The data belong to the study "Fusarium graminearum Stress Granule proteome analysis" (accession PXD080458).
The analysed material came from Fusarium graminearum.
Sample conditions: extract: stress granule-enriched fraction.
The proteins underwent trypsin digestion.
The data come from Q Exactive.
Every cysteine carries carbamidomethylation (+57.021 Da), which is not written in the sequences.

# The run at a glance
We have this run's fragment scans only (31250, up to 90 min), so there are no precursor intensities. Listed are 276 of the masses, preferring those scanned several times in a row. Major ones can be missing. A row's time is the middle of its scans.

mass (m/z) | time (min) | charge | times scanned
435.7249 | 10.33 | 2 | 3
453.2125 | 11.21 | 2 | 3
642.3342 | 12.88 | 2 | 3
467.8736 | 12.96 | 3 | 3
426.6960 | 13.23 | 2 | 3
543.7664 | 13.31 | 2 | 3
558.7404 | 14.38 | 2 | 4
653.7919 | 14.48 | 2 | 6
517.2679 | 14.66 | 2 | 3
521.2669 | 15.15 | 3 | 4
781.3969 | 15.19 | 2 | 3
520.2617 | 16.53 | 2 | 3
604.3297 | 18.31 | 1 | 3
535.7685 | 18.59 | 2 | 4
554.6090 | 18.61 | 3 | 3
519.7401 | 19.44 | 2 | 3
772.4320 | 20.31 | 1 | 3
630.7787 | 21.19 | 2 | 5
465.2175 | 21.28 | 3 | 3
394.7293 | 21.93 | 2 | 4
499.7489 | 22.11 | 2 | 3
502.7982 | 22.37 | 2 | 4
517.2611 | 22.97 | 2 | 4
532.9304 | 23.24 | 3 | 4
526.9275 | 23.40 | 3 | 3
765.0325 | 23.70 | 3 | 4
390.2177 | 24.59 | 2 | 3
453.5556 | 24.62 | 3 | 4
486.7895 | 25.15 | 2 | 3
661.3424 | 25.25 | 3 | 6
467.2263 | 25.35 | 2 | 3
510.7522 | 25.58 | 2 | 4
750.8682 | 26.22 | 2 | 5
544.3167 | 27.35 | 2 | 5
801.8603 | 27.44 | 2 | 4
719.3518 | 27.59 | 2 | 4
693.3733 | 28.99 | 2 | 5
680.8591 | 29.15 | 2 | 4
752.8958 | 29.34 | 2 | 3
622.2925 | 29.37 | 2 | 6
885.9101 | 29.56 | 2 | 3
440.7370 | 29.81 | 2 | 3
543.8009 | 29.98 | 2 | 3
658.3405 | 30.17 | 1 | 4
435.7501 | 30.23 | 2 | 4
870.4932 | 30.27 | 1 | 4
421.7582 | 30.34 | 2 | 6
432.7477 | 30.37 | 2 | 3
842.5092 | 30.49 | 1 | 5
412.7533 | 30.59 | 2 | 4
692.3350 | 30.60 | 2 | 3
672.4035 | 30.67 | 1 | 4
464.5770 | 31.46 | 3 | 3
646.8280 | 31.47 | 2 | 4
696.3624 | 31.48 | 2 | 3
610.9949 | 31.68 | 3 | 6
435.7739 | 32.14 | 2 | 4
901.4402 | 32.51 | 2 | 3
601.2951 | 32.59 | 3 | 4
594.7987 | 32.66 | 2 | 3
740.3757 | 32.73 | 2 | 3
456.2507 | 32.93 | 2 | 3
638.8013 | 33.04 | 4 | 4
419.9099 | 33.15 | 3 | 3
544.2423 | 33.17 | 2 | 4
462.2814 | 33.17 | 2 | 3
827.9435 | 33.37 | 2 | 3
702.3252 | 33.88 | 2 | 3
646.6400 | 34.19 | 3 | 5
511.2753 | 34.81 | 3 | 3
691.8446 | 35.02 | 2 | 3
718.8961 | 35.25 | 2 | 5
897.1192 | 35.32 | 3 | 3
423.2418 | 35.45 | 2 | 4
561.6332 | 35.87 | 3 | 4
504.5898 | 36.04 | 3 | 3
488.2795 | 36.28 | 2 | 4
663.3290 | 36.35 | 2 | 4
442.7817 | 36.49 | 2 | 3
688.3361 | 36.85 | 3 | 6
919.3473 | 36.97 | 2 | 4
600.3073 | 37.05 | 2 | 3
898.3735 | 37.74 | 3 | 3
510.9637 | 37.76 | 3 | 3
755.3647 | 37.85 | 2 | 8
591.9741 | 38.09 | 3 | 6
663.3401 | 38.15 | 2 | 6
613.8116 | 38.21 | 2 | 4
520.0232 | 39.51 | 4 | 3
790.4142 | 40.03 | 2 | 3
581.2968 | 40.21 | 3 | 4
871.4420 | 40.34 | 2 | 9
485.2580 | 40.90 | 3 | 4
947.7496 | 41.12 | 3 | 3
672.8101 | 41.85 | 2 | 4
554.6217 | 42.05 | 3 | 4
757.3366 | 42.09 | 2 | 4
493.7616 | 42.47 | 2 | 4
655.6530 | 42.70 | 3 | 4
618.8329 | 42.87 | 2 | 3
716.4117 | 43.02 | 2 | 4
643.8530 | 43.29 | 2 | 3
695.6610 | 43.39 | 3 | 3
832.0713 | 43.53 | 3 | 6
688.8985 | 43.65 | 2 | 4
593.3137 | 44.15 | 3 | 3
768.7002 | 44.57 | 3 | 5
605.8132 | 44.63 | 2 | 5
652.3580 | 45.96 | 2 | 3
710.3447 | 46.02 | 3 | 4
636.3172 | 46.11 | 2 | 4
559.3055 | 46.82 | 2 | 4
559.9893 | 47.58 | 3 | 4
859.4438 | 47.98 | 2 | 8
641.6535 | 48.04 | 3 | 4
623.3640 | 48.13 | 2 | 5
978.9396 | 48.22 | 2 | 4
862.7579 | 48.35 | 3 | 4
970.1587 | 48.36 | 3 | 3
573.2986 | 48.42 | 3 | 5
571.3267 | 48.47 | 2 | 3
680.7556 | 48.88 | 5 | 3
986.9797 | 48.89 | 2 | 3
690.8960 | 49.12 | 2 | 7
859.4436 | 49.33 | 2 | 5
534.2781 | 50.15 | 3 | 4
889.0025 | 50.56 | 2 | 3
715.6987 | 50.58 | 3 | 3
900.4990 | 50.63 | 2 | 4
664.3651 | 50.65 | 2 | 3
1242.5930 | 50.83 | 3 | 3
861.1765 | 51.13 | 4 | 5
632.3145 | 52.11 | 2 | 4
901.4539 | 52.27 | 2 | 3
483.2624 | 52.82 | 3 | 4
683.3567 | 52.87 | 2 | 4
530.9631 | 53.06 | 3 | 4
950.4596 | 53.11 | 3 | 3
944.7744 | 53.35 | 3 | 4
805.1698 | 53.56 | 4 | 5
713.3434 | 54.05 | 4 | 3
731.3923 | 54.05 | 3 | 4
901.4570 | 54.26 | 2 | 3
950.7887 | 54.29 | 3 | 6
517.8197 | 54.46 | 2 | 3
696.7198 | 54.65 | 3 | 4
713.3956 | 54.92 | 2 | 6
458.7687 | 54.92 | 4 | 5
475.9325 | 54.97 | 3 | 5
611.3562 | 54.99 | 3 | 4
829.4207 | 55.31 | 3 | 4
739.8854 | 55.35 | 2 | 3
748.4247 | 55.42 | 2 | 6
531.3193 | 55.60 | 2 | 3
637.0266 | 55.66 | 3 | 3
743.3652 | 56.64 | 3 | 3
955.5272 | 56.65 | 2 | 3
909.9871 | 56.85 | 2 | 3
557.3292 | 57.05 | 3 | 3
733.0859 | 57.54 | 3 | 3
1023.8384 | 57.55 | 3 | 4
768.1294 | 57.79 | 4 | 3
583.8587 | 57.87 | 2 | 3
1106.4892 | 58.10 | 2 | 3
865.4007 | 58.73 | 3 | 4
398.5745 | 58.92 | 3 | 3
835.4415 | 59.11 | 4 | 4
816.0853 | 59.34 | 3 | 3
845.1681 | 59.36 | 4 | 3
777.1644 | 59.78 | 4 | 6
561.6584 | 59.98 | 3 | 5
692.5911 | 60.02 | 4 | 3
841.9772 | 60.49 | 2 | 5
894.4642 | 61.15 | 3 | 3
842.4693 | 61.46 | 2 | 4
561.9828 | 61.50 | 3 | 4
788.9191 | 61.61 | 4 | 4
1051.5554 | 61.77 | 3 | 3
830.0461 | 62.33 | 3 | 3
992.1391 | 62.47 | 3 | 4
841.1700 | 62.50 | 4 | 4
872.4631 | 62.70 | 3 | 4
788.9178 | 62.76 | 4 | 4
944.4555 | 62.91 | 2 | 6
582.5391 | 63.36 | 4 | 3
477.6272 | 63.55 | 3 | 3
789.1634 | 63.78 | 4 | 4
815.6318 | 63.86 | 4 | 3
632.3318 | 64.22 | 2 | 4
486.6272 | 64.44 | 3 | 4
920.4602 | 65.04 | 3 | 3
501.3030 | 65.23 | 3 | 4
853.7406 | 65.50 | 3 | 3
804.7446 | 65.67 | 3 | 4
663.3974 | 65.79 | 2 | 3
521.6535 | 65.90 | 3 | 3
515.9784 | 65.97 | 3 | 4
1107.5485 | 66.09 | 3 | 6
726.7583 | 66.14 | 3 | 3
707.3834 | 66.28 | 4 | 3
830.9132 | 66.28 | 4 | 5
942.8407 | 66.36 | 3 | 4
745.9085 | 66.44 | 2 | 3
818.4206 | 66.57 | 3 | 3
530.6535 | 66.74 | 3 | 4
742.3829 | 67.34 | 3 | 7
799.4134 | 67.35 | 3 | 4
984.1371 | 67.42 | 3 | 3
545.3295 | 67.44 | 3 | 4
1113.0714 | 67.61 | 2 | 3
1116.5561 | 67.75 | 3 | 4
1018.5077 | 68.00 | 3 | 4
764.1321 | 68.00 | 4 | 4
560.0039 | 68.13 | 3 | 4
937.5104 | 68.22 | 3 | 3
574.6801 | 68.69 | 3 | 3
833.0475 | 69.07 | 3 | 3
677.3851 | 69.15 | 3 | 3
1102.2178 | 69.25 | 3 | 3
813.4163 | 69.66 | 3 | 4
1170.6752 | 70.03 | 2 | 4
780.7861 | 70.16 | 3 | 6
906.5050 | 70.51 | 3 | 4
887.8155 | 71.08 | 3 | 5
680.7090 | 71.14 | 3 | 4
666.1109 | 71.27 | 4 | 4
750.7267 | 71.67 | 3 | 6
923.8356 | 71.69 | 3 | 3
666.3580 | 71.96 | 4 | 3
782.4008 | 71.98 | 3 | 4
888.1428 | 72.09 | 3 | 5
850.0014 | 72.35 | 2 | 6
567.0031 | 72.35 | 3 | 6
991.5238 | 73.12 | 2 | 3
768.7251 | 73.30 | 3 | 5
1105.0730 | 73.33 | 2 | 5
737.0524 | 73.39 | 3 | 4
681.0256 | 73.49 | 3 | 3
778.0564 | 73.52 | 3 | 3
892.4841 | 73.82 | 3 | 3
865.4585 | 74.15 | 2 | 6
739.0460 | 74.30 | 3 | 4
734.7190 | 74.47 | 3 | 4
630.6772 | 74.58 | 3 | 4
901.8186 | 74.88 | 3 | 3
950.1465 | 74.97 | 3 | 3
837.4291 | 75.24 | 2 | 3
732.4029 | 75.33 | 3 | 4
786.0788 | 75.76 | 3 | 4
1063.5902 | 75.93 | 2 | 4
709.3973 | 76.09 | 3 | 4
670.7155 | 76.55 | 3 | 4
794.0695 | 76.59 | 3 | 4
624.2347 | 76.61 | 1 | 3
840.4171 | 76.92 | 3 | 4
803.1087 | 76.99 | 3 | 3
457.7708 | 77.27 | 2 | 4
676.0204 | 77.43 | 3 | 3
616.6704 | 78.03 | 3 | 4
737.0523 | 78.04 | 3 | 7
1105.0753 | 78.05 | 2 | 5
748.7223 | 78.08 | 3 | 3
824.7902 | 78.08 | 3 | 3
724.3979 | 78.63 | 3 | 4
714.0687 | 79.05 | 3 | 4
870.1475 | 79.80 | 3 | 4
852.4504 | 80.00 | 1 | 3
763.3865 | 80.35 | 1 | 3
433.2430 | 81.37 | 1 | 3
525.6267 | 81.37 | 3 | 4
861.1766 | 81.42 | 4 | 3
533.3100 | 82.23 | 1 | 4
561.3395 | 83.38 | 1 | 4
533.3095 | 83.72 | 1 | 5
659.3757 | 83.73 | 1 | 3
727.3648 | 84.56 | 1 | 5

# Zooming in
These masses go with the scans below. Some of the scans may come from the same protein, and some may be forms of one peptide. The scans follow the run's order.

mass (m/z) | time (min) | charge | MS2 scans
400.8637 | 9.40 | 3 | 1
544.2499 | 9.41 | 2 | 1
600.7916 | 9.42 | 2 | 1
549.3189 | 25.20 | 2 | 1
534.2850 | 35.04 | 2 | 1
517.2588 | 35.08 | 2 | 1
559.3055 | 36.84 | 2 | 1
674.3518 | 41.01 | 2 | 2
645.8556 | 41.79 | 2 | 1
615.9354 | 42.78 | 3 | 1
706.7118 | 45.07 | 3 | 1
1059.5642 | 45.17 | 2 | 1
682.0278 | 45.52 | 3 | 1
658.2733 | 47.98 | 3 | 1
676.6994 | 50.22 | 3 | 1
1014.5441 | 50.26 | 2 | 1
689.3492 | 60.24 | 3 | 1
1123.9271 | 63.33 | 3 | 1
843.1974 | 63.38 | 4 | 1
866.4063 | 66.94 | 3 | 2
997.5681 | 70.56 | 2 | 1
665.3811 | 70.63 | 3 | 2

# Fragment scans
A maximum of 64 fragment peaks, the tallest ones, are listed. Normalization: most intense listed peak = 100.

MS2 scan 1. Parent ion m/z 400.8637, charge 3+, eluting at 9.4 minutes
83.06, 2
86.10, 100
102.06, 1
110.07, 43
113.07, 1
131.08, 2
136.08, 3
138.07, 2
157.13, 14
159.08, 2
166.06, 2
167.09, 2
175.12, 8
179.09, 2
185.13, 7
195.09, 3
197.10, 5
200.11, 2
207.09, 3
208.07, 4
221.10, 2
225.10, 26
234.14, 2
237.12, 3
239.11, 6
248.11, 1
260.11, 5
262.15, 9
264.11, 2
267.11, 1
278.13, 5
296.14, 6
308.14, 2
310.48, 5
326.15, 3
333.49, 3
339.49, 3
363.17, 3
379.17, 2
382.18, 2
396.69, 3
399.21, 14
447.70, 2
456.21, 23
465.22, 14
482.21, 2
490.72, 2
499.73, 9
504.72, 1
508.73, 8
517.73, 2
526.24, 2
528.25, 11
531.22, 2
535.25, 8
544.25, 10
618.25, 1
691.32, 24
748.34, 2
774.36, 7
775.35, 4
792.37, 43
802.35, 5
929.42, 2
Assignments:
86.10,L/I immonium
102.06,E immonium
110.07,H immonium
131.08,int AS-CO
136.08,Y immonium
157.13,a2
159.08,int AS
175.12,y1
185.13,b2
197.10,int SH-CO
200.11,y3++
207.09,int SH-H2O
221.10,int HT-H2O
225.10,int SH
239.11,int HT
262.15,y2
267.11,int EH
278.13,int ASH-H2O
296.14,int ASH
308.14,int SHT-H2O
310.48,y7+++
326.15,int SHT
339.49,y8+++
363.17,y9+++
382.18,y3-NH3
396.69,y6++
399.21,y3
456.21,y7-H2O++
465.22,y7++
499.73,y8-H2O++
508.73,y8++
528.25,y4
531.22,int HTYE
535.25,y9-H2O++
544.25,y9++
691.32,y5
774.36,y6-H2O
792.37,y6
929.42,y7
Candidates:
* IASHTYEHSR (0.99)

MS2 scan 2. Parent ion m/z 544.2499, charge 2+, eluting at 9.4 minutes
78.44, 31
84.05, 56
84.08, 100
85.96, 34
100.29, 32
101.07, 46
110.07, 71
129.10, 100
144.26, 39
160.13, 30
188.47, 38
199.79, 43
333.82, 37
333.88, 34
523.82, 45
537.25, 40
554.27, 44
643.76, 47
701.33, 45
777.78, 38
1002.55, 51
Assignments: no ion series assigned
Candidates: unidentified

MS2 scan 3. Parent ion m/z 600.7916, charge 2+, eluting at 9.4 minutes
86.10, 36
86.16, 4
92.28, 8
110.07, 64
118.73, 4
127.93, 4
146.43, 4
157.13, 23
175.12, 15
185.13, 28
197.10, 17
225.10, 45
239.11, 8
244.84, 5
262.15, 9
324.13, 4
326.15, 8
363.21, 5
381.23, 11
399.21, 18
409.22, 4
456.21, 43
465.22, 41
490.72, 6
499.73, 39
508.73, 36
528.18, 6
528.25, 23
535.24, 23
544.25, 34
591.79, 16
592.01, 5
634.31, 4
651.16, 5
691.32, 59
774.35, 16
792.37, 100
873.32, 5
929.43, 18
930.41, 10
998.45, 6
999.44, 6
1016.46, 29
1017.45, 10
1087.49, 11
The same neutral mass as scan 1, at another charge and at about the same time. Shared peaks include that scan's y3, y4, y5, y6, y7, y7++, y8++ and y9++.
Assignments:
86.10,L/I immonium
110.07,H immonium
157.13,a2
175.12,y1
185.13,b2
197.10,int SH-CO
225.10,int SH
239.11,int HT
262.15,y2
326.15,int SHT
381.23,a4
399.21,y3
409.22,b4
456.21,y7-H2O++
465.22,y7++
499.73,y8-H2O++
508.73,y8++
528.25,y4
535.24,y9-H2O++
544.25,y9++
591.79,parent-H2O++
691.32,y5
774.35,y6-H2O
792.37,y6
929.43,y7
998.45,y8-H2O
999.44,y8-NH3
1016.46,y8
1087.49,y9
Candidates:
* IASHTYEHSR (0.99)

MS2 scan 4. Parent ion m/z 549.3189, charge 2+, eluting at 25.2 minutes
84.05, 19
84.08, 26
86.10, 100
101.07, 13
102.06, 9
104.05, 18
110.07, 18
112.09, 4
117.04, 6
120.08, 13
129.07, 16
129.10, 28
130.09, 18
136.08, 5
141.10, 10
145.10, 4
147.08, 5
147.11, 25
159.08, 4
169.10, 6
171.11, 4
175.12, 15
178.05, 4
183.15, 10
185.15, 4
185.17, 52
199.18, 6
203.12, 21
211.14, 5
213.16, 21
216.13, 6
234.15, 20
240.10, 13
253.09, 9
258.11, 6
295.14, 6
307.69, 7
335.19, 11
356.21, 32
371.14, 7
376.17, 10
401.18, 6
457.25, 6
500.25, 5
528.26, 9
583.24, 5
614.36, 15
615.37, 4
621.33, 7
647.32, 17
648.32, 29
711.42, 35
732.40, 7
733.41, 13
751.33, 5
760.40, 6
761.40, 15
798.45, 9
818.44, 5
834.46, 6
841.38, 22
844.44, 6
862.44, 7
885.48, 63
Assignments:
86.10,L/I immonium
112.09,R-NH3 immonium
175.12,y1
185.17,a2
213.16,b2
307.69,y6++
356.21,y7++
614.36,y6
711.42,y7
798.45,y8
885.48,y9
Candidates:
* LVSSPPAAVTR (0.80)
Further peaks fit a co-eluting peptide: REDVFITSK (2+), giving y1 147.11, y2 234.15, y3 335.19, b3 401.18, b5 647.32, b6 760.40

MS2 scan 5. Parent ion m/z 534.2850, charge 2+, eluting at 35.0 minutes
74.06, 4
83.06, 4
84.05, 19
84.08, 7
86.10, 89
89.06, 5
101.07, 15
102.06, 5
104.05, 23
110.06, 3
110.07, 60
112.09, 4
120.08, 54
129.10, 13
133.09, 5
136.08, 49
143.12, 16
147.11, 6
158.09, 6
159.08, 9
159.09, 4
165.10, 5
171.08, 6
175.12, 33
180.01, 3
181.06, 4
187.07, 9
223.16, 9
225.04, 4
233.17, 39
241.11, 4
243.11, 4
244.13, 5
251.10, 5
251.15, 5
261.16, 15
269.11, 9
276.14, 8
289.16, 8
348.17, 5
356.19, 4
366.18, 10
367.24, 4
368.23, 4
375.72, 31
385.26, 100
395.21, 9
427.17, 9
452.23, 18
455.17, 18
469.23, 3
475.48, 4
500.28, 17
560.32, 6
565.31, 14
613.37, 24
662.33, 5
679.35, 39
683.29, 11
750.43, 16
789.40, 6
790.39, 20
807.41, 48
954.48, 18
Assignments:
84.05,Q-NH3 immonium
86.10,L/I immonium
101.07,Q immonium
112.09,R-NH3 immonium
120.08,F immonium
136.08,Y immonium
158.09,y1-NH3
175.12,y1
233.17,a2
243.11,int QN
261.16,b2
276.14,int FQ
289.16,y2
356.19,int QNL
452.23,y3
469.23,y7-NH3++
565.31,y4
662.33,y5-NH3
679.35,y5
790.39,y6-NH3
807.41,y6
954.48,y7
Candidates:
* IFQNLYNR (0.99)

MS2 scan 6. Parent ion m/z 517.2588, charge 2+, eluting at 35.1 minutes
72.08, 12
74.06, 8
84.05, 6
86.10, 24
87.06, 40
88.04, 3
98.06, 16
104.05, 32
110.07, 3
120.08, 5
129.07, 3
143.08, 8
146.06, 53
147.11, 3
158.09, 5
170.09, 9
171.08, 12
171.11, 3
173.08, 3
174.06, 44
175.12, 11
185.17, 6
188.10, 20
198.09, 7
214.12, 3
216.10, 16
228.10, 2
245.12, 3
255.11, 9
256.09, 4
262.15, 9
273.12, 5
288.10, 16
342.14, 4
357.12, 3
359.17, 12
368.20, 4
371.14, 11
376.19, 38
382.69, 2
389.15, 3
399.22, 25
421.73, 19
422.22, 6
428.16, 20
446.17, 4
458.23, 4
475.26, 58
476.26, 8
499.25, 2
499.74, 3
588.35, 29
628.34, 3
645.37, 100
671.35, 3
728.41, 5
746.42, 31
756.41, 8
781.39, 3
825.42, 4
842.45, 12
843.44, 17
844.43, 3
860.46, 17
Assignments:
72.08,V immonium
74.06,T immonium
86.10,L/I immonium
87.06,N immonium
104.05,M immonium
146.06,a1
158.09,y1-NH3
171.11,int GL
174.06,b1
175.12,y1
188.10,int NT-CO
198.09,int NT-H2O
214.12,int VN
216.10,int NT
245.12,y2-NH3
255.11,int NTG-H2O
262.15,y2
273.12,int NTG
288.10,b2
359.17,y3-NH3
371.14,b3-H2O
376.19,y3
389.15,b3
421.73,y8-H2O++
422.22,y8-NH3++
428.16,b4-H2O
446.17,b4
458.23,y4-NH3
475.26,y4
588.35,y5
628.34,y6-NH3
645.37,y6
728.41,y7-H2O
746.42,y7
842.45,y8-H2O
843.44,y8-NH3
860.46,y8
Candidates:
* (ac)-MNTGLVNSR (0.99)

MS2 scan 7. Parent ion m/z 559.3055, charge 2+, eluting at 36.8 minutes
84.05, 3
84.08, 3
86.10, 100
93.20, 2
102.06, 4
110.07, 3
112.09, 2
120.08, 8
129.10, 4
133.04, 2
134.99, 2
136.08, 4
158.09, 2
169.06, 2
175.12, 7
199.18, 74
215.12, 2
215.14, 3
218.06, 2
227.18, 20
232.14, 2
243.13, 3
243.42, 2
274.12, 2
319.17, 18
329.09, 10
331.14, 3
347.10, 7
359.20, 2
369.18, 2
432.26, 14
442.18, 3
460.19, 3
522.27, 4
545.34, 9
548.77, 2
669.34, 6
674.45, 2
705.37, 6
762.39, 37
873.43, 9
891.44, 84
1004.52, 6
Assignments:
84.05,E-H2O immonium
86.10,L/I immonium
102.06,E immonium
112.09,R-NH3 immonium
133.04,C(cam) immonium
158.09,y1-NH3
175.12,y1
199.18,a2
215.14,int IE-CO
218.06,int GC
227.18,b2
232.14,y2
243.13,int IE
274.12,int CL
319.17,y3
329.09,int EGC-H2O
331.14,int GCL
347.10,int EGC
432.26,y4
460.19,int IEGC
545.34,y5
705.37,y6
762.39,y7
873.43,y8-H2O
891.44,y8
1004.52,y9
Candidates:
* LIEGCLISGR (0.99)

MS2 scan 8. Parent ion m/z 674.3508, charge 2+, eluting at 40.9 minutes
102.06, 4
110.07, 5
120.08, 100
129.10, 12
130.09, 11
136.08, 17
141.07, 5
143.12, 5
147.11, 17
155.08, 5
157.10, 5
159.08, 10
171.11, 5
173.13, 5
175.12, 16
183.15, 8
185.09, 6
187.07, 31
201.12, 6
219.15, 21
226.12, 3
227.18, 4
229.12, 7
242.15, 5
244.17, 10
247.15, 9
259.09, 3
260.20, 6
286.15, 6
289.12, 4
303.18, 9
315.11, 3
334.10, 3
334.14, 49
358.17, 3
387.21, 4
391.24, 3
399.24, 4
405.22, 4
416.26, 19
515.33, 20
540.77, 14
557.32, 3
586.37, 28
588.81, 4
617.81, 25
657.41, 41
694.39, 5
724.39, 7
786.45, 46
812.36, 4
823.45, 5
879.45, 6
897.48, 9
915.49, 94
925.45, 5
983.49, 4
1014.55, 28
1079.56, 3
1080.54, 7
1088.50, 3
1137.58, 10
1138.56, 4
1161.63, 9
Assignments:
102.06,E immonium
120.08,F immonium
143.12,int AV-CO
159.08,a2
171.11,int AV
175.12,y1
187.07,b2
201.12,int VE-CO
219.15,int FV-CO
229.12,int VE
242.15,int LQ
247.15,int FV
259.09,int EE
286.15,y2-NH3
303.18,y2
334.14,b3
399.24,y3-NH3
416.26,y3
515.33,y4
586.37,y5
657.41,y6
786.45,y7
897.48,y8-H2O
915.49,y8
1014.55,y9
1161.63,y10
Candidates:
* GEFVEEAAVLQR (0.99)
Further peaks fit a co-eluting peptide: LPGPCVTAEYIK (2+), giving y1 147.11, y2 260.20, y6 724.39, y7 823.45, b9 925.45, y8 983.49, y9 1080.54, b10 1088.50

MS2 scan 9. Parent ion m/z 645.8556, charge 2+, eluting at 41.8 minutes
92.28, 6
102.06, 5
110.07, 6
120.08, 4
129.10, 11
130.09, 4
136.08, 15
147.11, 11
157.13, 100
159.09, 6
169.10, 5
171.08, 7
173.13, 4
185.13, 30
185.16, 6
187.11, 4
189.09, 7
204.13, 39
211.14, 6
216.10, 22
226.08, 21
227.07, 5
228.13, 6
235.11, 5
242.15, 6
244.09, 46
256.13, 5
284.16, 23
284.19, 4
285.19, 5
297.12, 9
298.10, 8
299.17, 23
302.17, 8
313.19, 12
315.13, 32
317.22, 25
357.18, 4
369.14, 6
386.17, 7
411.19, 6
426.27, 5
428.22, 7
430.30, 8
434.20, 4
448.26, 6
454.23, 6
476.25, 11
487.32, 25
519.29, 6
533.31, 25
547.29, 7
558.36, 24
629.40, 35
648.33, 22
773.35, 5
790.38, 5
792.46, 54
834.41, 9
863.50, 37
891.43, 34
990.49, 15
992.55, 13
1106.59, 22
Assignments:
102.06,E immonium
129.10,y1-H2O
130.09,y1-NH3
136.08,Y immonium
147.11,y1
157.13,a2
185.13,b2
187.11,y2-NH3
204.13,y2
216.10,int NE-CO
226.08,int NE-H2O
228.13,int IN
235.11,int AY
242.15,int AGL
244.09,int NE
297.12,int NEA-H2O
299.17,b3
313.19,int AAGL
315.13,int NEA
317.22,y3
411.19,b4-NH3
428.22,b4
430.30,y4
487.32,y5
558.36,y6
629.40,y7
792.46,y8
863.50,y9
992.55,y10
1106.59,y11
Candidates:
* AINEAYAAGLIGK (0.99)

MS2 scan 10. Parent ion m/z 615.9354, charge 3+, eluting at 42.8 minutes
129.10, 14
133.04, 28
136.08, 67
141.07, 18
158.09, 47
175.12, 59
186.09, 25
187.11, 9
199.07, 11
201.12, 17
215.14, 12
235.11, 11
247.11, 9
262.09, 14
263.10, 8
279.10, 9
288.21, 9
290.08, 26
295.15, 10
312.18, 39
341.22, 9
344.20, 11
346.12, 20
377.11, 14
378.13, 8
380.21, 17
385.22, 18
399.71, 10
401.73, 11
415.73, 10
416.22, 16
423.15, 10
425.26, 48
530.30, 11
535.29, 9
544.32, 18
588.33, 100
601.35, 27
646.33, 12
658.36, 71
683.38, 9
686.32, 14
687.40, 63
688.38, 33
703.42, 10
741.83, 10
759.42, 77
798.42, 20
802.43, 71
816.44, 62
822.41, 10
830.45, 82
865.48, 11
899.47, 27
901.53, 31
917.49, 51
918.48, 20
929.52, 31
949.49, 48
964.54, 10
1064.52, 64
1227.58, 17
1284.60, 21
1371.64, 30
Assignments:
133.04,C(cam) immonium
136.08,Y immonium
158.09,a2
175.12,y1
186.09,b2
235.11,int DF-CO
262.09,int CE-CO
263.10,int DF
279.10,int YD
290.08,int CE
295.15,y2-NH3
312.18,y2
344.20,y5++
346.12,b3
377.11,int CES
378.13,int DFD
425.26,y3
588.33,y4
686.32,y11++
687.40,y5
741.83,y12-H2O++
802.43,y6
949.49,y7
1064.52,y8
1227.58,y9
1284.60,y10
1371.64,y11
Candidates:
* NACESGYDFDVYLHR (0.99)

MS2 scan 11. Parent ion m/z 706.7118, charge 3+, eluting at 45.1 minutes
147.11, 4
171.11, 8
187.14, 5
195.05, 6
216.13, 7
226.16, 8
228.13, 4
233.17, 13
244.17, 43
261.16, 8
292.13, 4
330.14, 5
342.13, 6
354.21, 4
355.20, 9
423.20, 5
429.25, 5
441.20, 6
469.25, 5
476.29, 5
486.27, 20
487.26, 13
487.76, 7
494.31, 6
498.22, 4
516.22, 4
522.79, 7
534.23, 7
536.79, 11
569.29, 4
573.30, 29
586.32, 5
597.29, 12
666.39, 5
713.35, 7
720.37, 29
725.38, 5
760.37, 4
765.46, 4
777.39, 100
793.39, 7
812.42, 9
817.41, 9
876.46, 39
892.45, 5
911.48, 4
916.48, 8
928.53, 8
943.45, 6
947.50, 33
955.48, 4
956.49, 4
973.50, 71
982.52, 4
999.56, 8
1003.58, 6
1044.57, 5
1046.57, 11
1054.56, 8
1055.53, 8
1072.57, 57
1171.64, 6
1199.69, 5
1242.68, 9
Assignments:
147.11,y1
216.13,int SK
226.16,y2-H2O
228.13,int AVG
233.17,a2
244.17,y2
261.16,b2
330.14,int SGGQ
342.13,int PDE
354.21,y3-H2O
355.20,y3-NH3
441.20,int PDEV
476.29,b4
486.27,y5
487.26,b9++
498.22,int PDEVG
536.79,b10++
573.30,y6
586.32,b11++
597.29,int PDEVGV
720.37,y7
760.37,y8-NH3
777.39,y8
817.41,b7
876.46,y9
916.48,b8
947.50,y10
973.50,b9
1044.57,a10
1046.57,y11
1054.56,b10-H2O
1055.53,b10-NH3
1072.57,b10
1171.64,b11
1242.68,b12
Candidates:
* FLSKPDEVGVVAVGFSGGQPK (0.99)

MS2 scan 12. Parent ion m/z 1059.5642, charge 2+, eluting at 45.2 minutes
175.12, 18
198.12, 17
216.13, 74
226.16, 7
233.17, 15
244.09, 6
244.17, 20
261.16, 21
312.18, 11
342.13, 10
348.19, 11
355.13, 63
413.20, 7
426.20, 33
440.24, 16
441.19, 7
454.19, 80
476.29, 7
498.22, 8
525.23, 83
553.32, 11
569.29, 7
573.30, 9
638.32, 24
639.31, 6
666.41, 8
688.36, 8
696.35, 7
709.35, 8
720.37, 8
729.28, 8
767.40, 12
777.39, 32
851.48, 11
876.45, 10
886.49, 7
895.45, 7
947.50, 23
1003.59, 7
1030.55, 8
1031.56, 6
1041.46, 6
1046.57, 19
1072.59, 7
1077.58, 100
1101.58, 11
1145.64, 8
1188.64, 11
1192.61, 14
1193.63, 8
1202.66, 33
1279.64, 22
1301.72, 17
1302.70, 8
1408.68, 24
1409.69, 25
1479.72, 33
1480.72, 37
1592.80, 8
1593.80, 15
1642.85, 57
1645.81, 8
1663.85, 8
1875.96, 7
The same neutral mass as scan 11, at another charge and at about the same time. Shared peaks include that scan's b10, y2, y6, y7, y8, y9, y10 and y11.
Assignments:
226.16,y2-H2O
233.17,a2
244.17,y2
261.16,b2
342.13,int PDE
348.19,b3
476.29,b4
498.22,int PDEVG
573.30,y6
688.36,b6
720.37,y7
777.39,y8
876.45,y9
947.50,y10
1046.57,y11
1072.59,b10
1145.64,y12
1202.66,y13
1301.72,y14
1642.85,y17
Candidates:
* FLSKPDEVGVVAVGFSGGQPK (0.99)

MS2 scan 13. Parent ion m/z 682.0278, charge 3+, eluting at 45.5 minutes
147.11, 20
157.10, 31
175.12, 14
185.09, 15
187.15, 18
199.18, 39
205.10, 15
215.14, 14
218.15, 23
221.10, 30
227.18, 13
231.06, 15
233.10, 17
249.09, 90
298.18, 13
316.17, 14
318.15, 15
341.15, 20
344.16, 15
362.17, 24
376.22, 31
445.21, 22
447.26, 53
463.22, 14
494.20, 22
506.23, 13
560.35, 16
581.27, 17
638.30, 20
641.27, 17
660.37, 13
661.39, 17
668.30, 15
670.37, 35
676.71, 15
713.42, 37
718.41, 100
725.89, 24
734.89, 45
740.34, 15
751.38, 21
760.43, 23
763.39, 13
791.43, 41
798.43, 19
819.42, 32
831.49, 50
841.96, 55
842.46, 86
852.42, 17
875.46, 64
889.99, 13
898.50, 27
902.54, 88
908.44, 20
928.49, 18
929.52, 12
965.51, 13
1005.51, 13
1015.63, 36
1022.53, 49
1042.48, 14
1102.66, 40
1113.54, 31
Assignments:
147.11,y1
185.09,b2-CH4SO
187.15,int TL-CO
215.14,int TL
218.15,y2
221.10,a2
249.09,b2
298.18,b3-CH4SO
362.17,b3
376.22,y4
445.21,b4-H2O
447.26,y5
463.22,b4
506.23,b10-H2O++
560.35,y6
661.39,y7
718.41,y8
725.89,y16-H2O++
734.89,y16++
791.43,y17++
831.49,y9
841.96,y18++
842.46,y18++ isotope
889.99,y19-NH3++
898.50,y19++
902.54,y10
Candidates:
* M(ox)TLTLGGDHSIAIGTIAGTAK (0.99)

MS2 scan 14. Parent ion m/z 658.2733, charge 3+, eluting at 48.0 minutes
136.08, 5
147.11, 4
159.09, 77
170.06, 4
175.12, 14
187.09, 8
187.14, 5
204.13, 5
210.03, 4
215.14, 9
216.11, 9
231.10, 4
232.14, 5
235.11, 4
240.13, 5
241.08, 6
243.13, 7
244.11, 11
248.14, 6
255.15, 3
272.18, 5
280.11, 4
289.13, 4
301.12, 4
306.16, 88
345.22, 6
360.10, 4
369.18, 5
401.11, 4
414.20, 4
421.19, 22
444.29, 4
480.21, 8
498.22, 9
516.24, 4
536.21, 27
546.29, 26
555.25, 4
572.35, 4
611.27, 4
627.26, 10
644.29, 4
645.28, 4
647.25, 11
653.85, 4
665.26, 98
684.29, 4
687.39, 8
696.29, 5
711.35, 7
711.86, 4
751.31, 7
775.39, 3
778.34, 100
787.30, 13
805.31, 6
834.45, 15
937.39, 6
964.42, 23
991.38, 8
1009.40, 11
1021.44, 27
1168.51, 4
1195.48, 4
Assignments:
159.09,W immonium
175.12,y1
215.14,int LE-CO
216.11,int GW-CO
231.10,a2
241.08,b2-H2O
243.13,int LE
244.11,int GW
289.13,y2-NH3
306.16,y2
360.10,int EDD
369.18,b3-H2O
421.19,y3
498.22,b4-H2O
536.21,y4
627.26,b5-H2O
647.25,y5-H2O
665.26,y5
778.34,y6
787.30,b6-H2O
805.31,b6
964.42,y7
991.38,b8-H2O
1009.40,b8
1021.44,y8
1168.51,y9
1195.48,b9
Candidates:
* EEKEECFGWLEDDMR (0.99)

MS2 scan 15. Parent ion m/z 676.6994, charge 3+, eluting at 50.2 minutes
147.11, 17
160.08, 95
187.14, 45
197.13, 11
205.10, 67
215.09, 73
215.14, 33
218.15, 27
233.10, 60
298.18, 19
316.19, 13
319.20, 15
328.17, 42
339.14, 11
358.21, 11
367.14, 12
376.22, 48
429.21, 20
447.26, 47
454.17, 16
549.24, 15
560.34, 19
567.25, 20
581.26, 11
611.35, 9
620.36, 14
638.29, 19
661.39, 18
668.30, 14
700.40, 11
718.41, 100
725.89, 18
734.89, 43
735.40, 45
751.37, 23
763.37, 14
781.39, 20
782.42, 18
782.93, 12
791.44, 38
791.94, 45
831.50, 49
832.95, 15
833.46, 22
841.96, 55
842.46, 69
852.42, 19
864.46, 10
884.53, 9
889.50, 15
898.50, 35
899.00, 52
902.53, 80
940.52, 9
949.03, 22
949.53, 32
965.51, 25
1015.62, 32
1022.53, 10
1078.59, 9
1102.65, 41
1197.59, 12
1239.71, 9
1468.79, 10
Compared with scan 13, the neutral mass is about 15.99 Da lighter. Recurring here: scan 13's y7, y8, y9, y10, y16++, y17++, y18++ and y19++.
Assignments:
147.11,y1
187.14,int TL-CO
197.13,int TL-H2O
205.10,a2
215.09,b2-H2O
215.14,int TL
218.15,y2
233.10,b2
298.18,int TLT-H2O
316.19,int TLT
319.20,y3
328.17,b3-H2O
358.21,y4-H2O
367.14,int GGDH
376.22,y4
447.26,y5
560.34,y6
611.35,y13-H2O++
620.36,y13++
661.39,y7
700.40,y8-H2O
718.41,y8
725.89,y16-H2O++
734.89,y16++
735.40,y16++ isotope
782.42,b16-H2O++
791.44,y17++
791.94,y17++ isotope
831.50,y9
832.95,y18-H2O++
833.46,y18-H2O++ isotope
841.96,y18++
842.46,y18++ isotope
884.53,y10-H2O
889.50,y19-H2O++
898.50,y19++
899.00,y19++ isotope
902.53,y10
949.03,y20++
949.53,y20++ isotope
1015.62,y11
1102.65,y12
1197.59,b12
1239.71,y13
1468.79,y16
Candidates:
* MTLTLGGDHSIAIGTIAGTAK (0.99)

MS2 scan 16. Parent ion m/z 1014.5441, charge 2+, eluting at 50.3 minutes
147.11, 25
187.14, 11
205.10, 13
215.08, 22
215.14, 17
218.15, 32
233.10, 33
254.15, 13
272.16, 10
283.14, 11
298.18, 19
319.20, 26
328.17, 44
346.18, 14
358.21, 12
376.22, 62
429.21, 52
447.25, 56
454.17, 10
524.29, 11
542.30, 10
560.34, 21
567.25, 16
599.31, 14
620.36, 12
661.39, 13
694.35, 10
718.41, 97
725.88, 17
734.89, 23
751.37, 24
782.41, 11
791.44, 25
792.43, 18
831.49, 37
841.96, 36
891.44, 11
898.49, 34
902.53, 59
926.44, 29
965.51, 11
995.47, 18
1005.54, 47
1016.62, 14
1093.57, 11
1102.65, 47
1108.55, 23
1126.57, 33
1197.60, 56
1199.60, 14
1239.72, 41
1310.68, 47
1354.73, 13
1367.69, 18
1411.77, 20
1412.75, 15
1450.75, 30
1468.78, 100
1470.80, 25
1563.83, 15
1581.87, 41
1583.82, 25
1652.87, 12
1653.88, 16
The same neutral mass as scan 15, in a different charge state and at about the same time. The peaks in common include scan 15's y10, y12, y13, y13++, y16, y17++, y18++ and y19++.
Assignments:
147.11,y1
187.14,int TL-CO
205.10,a2
215.08,b2-H2O
215.14,int TL
218.15,y2
233.10,b2
254.15,int TLG-H2O
272.16,int TLG
319.20,y3
328.17,b3-H2O
346.18,b3
358.21,y4-H2O
376.22,y4
429.21,b4-H2O
447.25,y5
542.30,b5-H2O
560.34,y6
620.36,y13++
661.39,y7
718.41,y8
725.88,b15-H2O++
782.41,b16-H2O++
791.44,y17++
831.49,y9
841.96,y18++
898.49,y19++
902.53,y10
926.44,b9
995.47,b10-H2O
1005.54,parent-H2O++
1102.65,y12
1108.55,b11-H2O
1126.57,b11
1197.60,b12
1239.72,y13
1310.68,b13
1354.73,y14
1367.69,b14
1411.77,y15
1450.75,b15-H2O
1468.78,y16
1563.83,b16-H2O
1581.87,y17
1652.87,b17
1653.88,b17 isotope
Candidates:
* MTLTLGGDHSIAIGTIAGTAK (0.99)

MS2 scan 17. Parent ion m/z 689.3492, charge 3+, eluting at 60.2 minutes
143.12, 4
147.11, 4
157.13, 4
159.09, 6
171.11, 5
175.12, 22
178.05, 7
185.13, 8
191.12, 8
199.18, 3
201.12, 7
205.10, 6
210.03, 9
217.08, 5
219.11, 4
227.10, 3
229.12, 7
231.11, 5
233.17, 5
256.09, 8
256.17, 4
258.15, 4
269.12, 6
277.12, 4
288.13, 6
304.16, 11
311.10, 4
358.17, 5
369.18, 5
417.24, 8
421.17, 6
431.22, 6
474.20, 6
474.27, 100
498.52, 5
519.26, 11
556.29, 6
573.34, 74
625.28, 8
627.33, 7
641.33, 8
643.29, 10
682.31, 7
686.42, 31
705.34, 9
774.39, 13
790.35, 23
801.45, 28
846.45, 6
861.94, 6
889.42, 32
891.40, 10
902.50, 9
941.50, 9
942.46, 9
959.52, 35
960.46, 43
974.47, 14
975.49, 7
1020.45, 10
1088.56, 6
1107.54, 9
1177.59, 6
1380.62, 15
Assignments:
143.12,int VA-CO
171.11,int VA
175.12,y1
191.12,int AF-CO
201.12,int DL-CO
205.10,int FG
217.08,int TD
219.11,int AF
229.12,int DL
277.12,int FE
304.16,y2
417.24,y3
421.17,int FGTD
474.27,y4
573.34,y5
625.28,b6-H2O
643.29,b6
686.42,y6
790.35,b7
801.45,y7
889.42,b8
902.50,y8
941.50,y9-H2O
942.46,b9-H2O
959.52,y9
960.46,b9
1088.56,y10-H2O
1107.54,b10
1380.62,b13
Candidates:
* AGTFEHFVAFGTDLVGIER (0.99)

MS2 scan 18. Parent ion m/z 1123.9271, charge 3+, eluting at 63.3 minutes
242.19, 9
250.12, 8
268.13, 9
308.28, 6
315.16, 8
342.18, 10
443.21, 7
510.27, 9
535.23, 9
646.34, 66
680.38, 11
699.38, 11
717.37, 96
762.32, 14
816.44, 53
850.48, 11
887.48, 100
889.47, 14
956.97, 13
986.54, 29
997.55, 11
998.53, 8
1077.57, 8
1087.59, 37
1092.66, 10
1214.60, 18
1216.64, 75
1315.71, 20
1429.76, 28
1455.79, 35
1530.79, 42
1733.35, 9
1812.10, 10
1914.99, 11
Assignments:
242.19,b2
315.16,int VTN
342.18,int PPF
510.27,int PPFPA
646.34,y5
717.37,y6
816.44,y7
887.48,y8
986.54,y9
1077.57,b21++
1087.59,y10
1216.64,y11
1315.71,y12
1429.76,y13
1455.79,b14
1530.79,y14
1914.99,y18
Candidates:
* LKPPFPAAVGLFGCPSTVTNVETVAVAPTICR (0.90)

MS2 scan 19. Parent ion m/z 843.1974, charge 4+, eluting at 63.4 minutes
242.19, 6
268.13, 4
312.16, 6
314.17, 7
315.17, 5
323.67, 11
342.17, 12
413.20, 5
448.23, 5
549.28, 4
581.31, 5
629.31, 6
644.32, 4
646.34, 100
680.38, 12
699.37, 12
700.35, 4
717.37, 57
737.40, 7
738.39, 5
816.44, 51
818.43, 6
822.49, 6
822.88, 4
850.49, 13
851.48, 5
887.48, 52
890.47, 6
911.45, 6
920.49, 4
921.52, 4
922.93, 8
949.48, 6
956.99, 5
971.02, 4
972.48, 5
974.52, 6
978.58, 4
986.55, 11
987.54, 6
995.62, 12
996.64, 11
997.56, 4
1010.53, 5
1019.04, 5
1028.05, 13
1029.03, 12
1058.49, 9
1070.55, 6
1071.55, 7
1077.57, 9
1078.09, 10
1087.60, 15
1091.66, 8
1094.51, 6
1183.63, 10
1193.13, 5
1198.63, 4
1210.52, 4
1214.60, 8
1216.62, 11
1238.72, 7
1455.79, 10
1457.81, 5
Same neutral mass as scan 18, in a different charge state and at about the same time. The peaks in common include scan 18's b21++, y5, y6, y7, y8, y9, y10 and y11.
Assignments:
242.19,b2
315.17,int VTN
323.67,y5++
448.23,y3
549.28,y4
581.31,int PPFPAA
629.31,y5-NH3
646.34,y5
699.37,y6-H2O
700.35,y6-NH3
717.37,y6
816.44,y7
822.49,b8
887.48,y8
920.49,b18++
949.48,y18-NH3++
971.02,b19++
978.58,b10
986.55,y9
1019.04,b20-H2O++
1028.05,b20++
1070.55,y10-NH3
1071.55,y10-NH3 isotope
1077.57,b21++
1087.60,y10
1091.66,b11
1183.63,b23-H2O++
1198.63,y11-H2O
1216.62,y11
1238.72,b12
1455.79,b14
Candidates:
* LKPPFPAAVGLFGCPSTVTNVETVAVAPTICR (0.99)

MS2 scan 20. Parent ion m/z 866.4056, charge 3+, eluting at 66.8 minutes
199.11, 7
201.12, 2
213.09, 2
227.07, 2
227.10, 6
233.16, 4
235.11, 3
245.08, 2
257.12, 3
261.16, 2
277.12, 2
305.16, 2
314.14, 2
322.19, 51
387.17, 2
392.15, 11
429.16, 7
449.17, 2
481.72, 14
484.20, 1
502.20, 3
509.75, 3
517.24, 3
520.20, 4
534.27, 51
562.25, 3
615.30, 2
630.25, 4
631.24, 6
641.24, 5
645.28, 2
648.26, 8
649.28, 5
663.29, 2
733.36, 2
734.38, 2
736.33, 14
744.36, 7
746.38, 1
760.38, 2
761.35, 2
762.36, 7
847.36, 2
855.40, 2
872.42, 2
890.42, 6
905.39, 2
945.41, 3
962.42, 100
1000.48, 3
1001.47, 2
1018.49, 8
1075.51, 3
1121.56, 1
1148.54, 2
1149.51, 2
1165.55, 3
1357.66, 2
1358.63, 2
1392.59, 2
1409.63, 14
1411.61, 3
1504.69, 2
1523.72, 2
Assignments:
199.11,int PE-CO
201.12,int TV
213.09,int DP
227.07,int DE-H2O
227.10,int PE
233.16,a2
245.08,int DE
257.12,int QQ
261.16,b2
277.12,int FE
305.16,y2-NH3
314.14,int PES
322.19,y2
392.15,int FED
429.16,int PESD
449.17,int FGDE
481.72,y8++
517.24,y4-NH3
520.20,int QFED
534.27,y4
562.25,b5
645.28,b6-H2O
663.29,b6
736.33,y6
744.36,b7-H2O
762.36,b7
847.36,y7-H2O
872.42,b8-H2O
890.42,b8
945.41,y8-NH3
962.42,y8
1000.48,b9-H2O
1001.47,b9-NH3
1018.49,b9
1075.51,y9
1165.55,b10
1392.59,b12-NH3
1409.63,b12
Candidates:
* LFGDETVQQFEDLIPESDPDFR (0.99)

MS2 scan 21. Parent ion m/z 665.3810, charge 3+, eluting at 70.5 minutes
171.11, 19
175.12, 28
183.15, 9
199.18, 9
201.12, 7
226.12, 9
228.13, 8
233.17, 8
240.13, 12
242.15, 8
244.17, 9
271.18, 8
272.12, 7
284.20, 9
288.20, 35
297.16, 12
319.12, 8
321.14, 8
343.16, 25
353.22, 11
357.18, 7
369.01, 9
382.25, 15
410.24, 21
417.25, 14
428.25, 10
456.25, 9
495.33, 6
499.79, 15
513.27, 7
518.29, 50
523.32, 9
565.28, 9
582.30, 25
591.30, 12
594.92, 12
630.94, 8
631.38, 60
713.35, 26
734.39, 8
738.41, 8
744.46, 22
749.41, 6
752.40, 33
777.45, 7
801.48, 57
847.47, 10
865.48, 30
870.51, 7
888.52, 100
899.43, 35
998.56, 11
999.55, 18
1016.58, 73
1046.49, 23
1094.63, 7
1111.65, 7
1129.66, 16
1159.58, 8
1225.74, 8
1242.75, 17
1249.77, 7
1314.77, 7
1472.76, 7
Assignments:
171.11,int IG
175.12,y1
226.12,int GPA
228.13,b3
240.13,int PAA
242.15,int IQ
271.18,y2-NH3
272.12,int GVD
284.20,int GLL
288.20,y2
297.16,int GPAA
343.16,b4
353.22,int PAAL
417.25,y3
428.25,a5
456.25,b5
499.79,y9-H2O++
513.27,b6
518.29,y4
631.38,y5
734.39,b9-H2O
744.46,y6
752.40,b9
801.48,y7
847.47,b10-H2O
865.48,b10
870.51,y8-H2O
888.52,y8
999.55,y9-NH3
1016.58,y9
1111.65,y10-H2O
1129.66,y10
1242.75,y11
Candidates:
* AGVDIGPAALIQSGLLTEIR (0.99)

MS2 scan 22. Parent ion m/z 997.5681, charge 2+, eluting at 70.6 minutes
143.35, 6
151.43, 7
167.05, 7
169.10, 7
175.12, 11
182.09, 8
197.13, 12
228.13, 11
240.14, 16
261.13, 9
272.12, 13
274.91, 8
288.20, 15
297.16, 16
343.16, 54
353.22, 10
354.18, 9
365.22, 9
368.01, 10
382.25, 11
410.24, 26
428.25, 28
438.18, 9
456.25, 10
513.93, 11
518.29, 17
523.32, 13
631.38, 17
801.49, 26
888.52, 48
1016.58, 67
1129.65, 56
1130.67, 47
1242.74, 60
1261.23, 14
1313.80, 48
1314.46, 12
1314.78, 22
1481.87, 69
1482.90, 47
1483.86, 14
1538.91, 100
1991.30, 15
Same neutral mass as scan 21, at another charge and at about the same time. The peaks in common include that scan's y2, y4, y5, y7, y8, y9, y10 and y11.
Assignments:
169.10,int PA
175.12,y1
228.13,b3
240.14,int PAA
272.12,int GVD
288.20,y2
297.16,int GPAA
343.16,b4
353.22,int PAAL
428.25,a5
456.25,b5
518.29,y4
631.38,y5
801.49,y7
888.52,y8
1016.58,y9
1129.65,y10
1242.74,y11
1313.80,y12
1481.87,y14
1538.91,y15
Candidates:
* AGVDIGPAALIQSGLLTEIR (0.99)

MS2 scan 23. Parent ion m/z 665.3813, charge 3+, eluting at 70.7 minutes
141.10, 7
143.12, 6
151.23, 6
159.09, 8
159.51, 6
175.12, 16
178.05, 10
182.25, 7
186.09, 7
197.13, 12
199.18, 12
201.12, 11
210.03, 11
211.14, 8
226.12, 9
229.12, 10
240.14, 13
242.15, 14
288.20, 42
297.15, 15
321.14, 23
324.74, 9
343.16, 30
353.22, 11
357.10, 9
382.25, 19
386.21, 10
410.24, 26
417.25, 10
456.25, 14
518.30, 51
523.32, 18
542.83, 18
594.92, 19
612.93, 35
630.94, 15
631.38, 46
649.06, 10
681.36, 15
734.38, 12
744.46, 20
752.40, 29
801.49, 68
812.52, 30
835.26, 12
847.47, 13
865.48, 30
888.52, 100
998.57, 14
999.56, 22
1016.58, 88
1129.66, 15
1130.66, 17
The same neutral mass as scan 22, in a different charge state and at about the same time. Shared peaks include that scan's y1, y2, y4, y5, y7, y8, y9 and y10.
Assignments:
175.12,y1
201.12,int DI-CO
226.12,int GPA
229.12,int DI
240.14,int PAA
242.15,int IQ
288.20,y2
343.16,b4
417.25,y3
456.25,b5
518.30,y4
631.38,y5
681.36,b8
734.38,b9-H2O
744.46,y6
752.40,b9
801.49,y7
847.47,b10-H2O
865.48,b10
888.52,y8
998.57,y9-H2O
999.56,y9-NH3
1016.58,y9
1129.66,y10
1130.66,y10 isotope
Candidates:
* AGVDIGPAALIQSGLLTEIR (0.99)

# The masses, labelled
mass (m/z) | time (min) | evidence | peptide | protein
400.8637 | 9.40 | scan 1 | IASHTYEHSR | Arginase (A0A2H3H1L9)
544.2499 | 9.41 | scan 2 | unassigned | -
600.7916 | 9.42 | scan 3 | IASHTYEHSR | Arginase (A0A2H3H1L9)
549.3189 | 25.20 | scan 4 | LVSSPPAAVTR (uncertain) | NADH-ubiquinone oxidoreductase 51 kDa subunit, mitochondrial (A0A4E9DF55), if the peptide is right
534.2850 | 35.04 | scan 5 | IFQNLYNR | NADH-ubiquinone oxidoreductase 51 kDa subunit, mitochondrial (A0A4E9DF55)
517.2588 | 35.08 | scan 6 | (ac)-MNTGLVNSR | Arginase (A0A2H3H1L9)
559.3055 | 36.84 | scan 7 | LIEGCLISGR | NADH-ubiquinone oxidoreductase 51 kDa subunit, mitochondrial (A0A4E9DF55)
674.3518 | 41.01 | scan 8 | GEFVEEAAVLQR | NADH-ubiquinone oxidoreductase 51 kDa subunit, mitochondrial (A0A4E9DF55)
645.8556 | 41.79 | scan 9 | AINEAYAAGLIGK | NADH-ubiquinone oxidoreductase 51 kDa subunit, mitochondrial (A0A4E9DF55)
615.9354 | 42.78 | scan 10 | NACESGYDFDVYLHR | NADH-ubiquinone oxidoreductase 51 kDa subunit, mitochondrial (A0A4E9DF55)
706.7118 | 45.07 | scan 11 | FLSKPDEVGVVAVGFSGGQPK | Arginase (A0A2H3H1L9)
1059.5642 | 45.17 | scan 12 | FLSKPDEVGVVAVGFSGGQPK | Arginase (A0A2H3H1L9)
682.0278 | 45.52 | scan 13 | M(ox)TLTLGGDHSIAIGTIAGTAK | Arginase (A0A2H3H1L9)
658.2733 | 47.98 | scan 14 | EEKEECFGWLEDDMR | Arginase (A0A2H3H1L9)
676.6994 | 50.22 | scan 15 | MTLTLGGDHSIAIGTIAGTAK | Arginase (A0A2H3H1L9)
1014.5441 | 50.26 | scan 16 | MTLTLGGDHSIAIGTIAGTAK | Arginase (A0A2H3H1L9)
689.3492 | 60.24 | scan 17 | AGTFEHFVAFGTDLVGIER | NADH-ubiquinone oxidoreductase 51 kDa subunit, mitochondrial (A0A4E9DF55)
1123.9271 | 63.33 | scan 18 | LKPPFPAAVGLFGCPSTVTNVETVAVAPTICR | NADH-ubiquinone oxidoreductase 51 kDa subunit, mitochondrial (A0A4E9DF55)
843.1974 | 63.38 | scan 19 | LKPPFPAAVGLFGCPSTVTNVETVAVAPTICR | NADH-ubiquinone oxidoreductase 51 kDa subunit, mitochondrial (A0A4E9DF55)
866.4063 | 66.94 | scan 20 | LFGDETVQQFEDLIPESDPDFR | Arginase (A0A2H3H1L9)
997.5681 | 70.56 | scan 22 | AGVDIGPAALIQSGLLTEIR | Arginase (A0A2H3H1L9)
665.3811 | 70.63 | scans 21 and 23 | AGVDIGPAALIQSGLLTEIR | Arginase (A0A2H3H1L9)

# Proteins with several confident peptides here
- Scans 1, 3, 6, 11, 12, 13, 14, 15, 16, 20, 21, 22 and 23: 7 peptides of Arginase (FUG_LOCUS562260, A0A2H3H1L9, Gibberella zeae). These scans cover residues 1-50, 57-78, 93-102, 106-126 and 172-186 of its 325 residues.
- Scans 5, 7, 8, 9, 10, 17, 18 and 19: 7 peptides of NADH-ubiquinone oxidoreductase 51 kDa subunit, mitochondrial (FUG_LOCUS306153, A0A4E9DF55, Gibberella zeae). These scans cover residues 43-50, 143-152, 165-204, 230-261 and 500-518 of its 790 residues. Scan 4 may belong here too.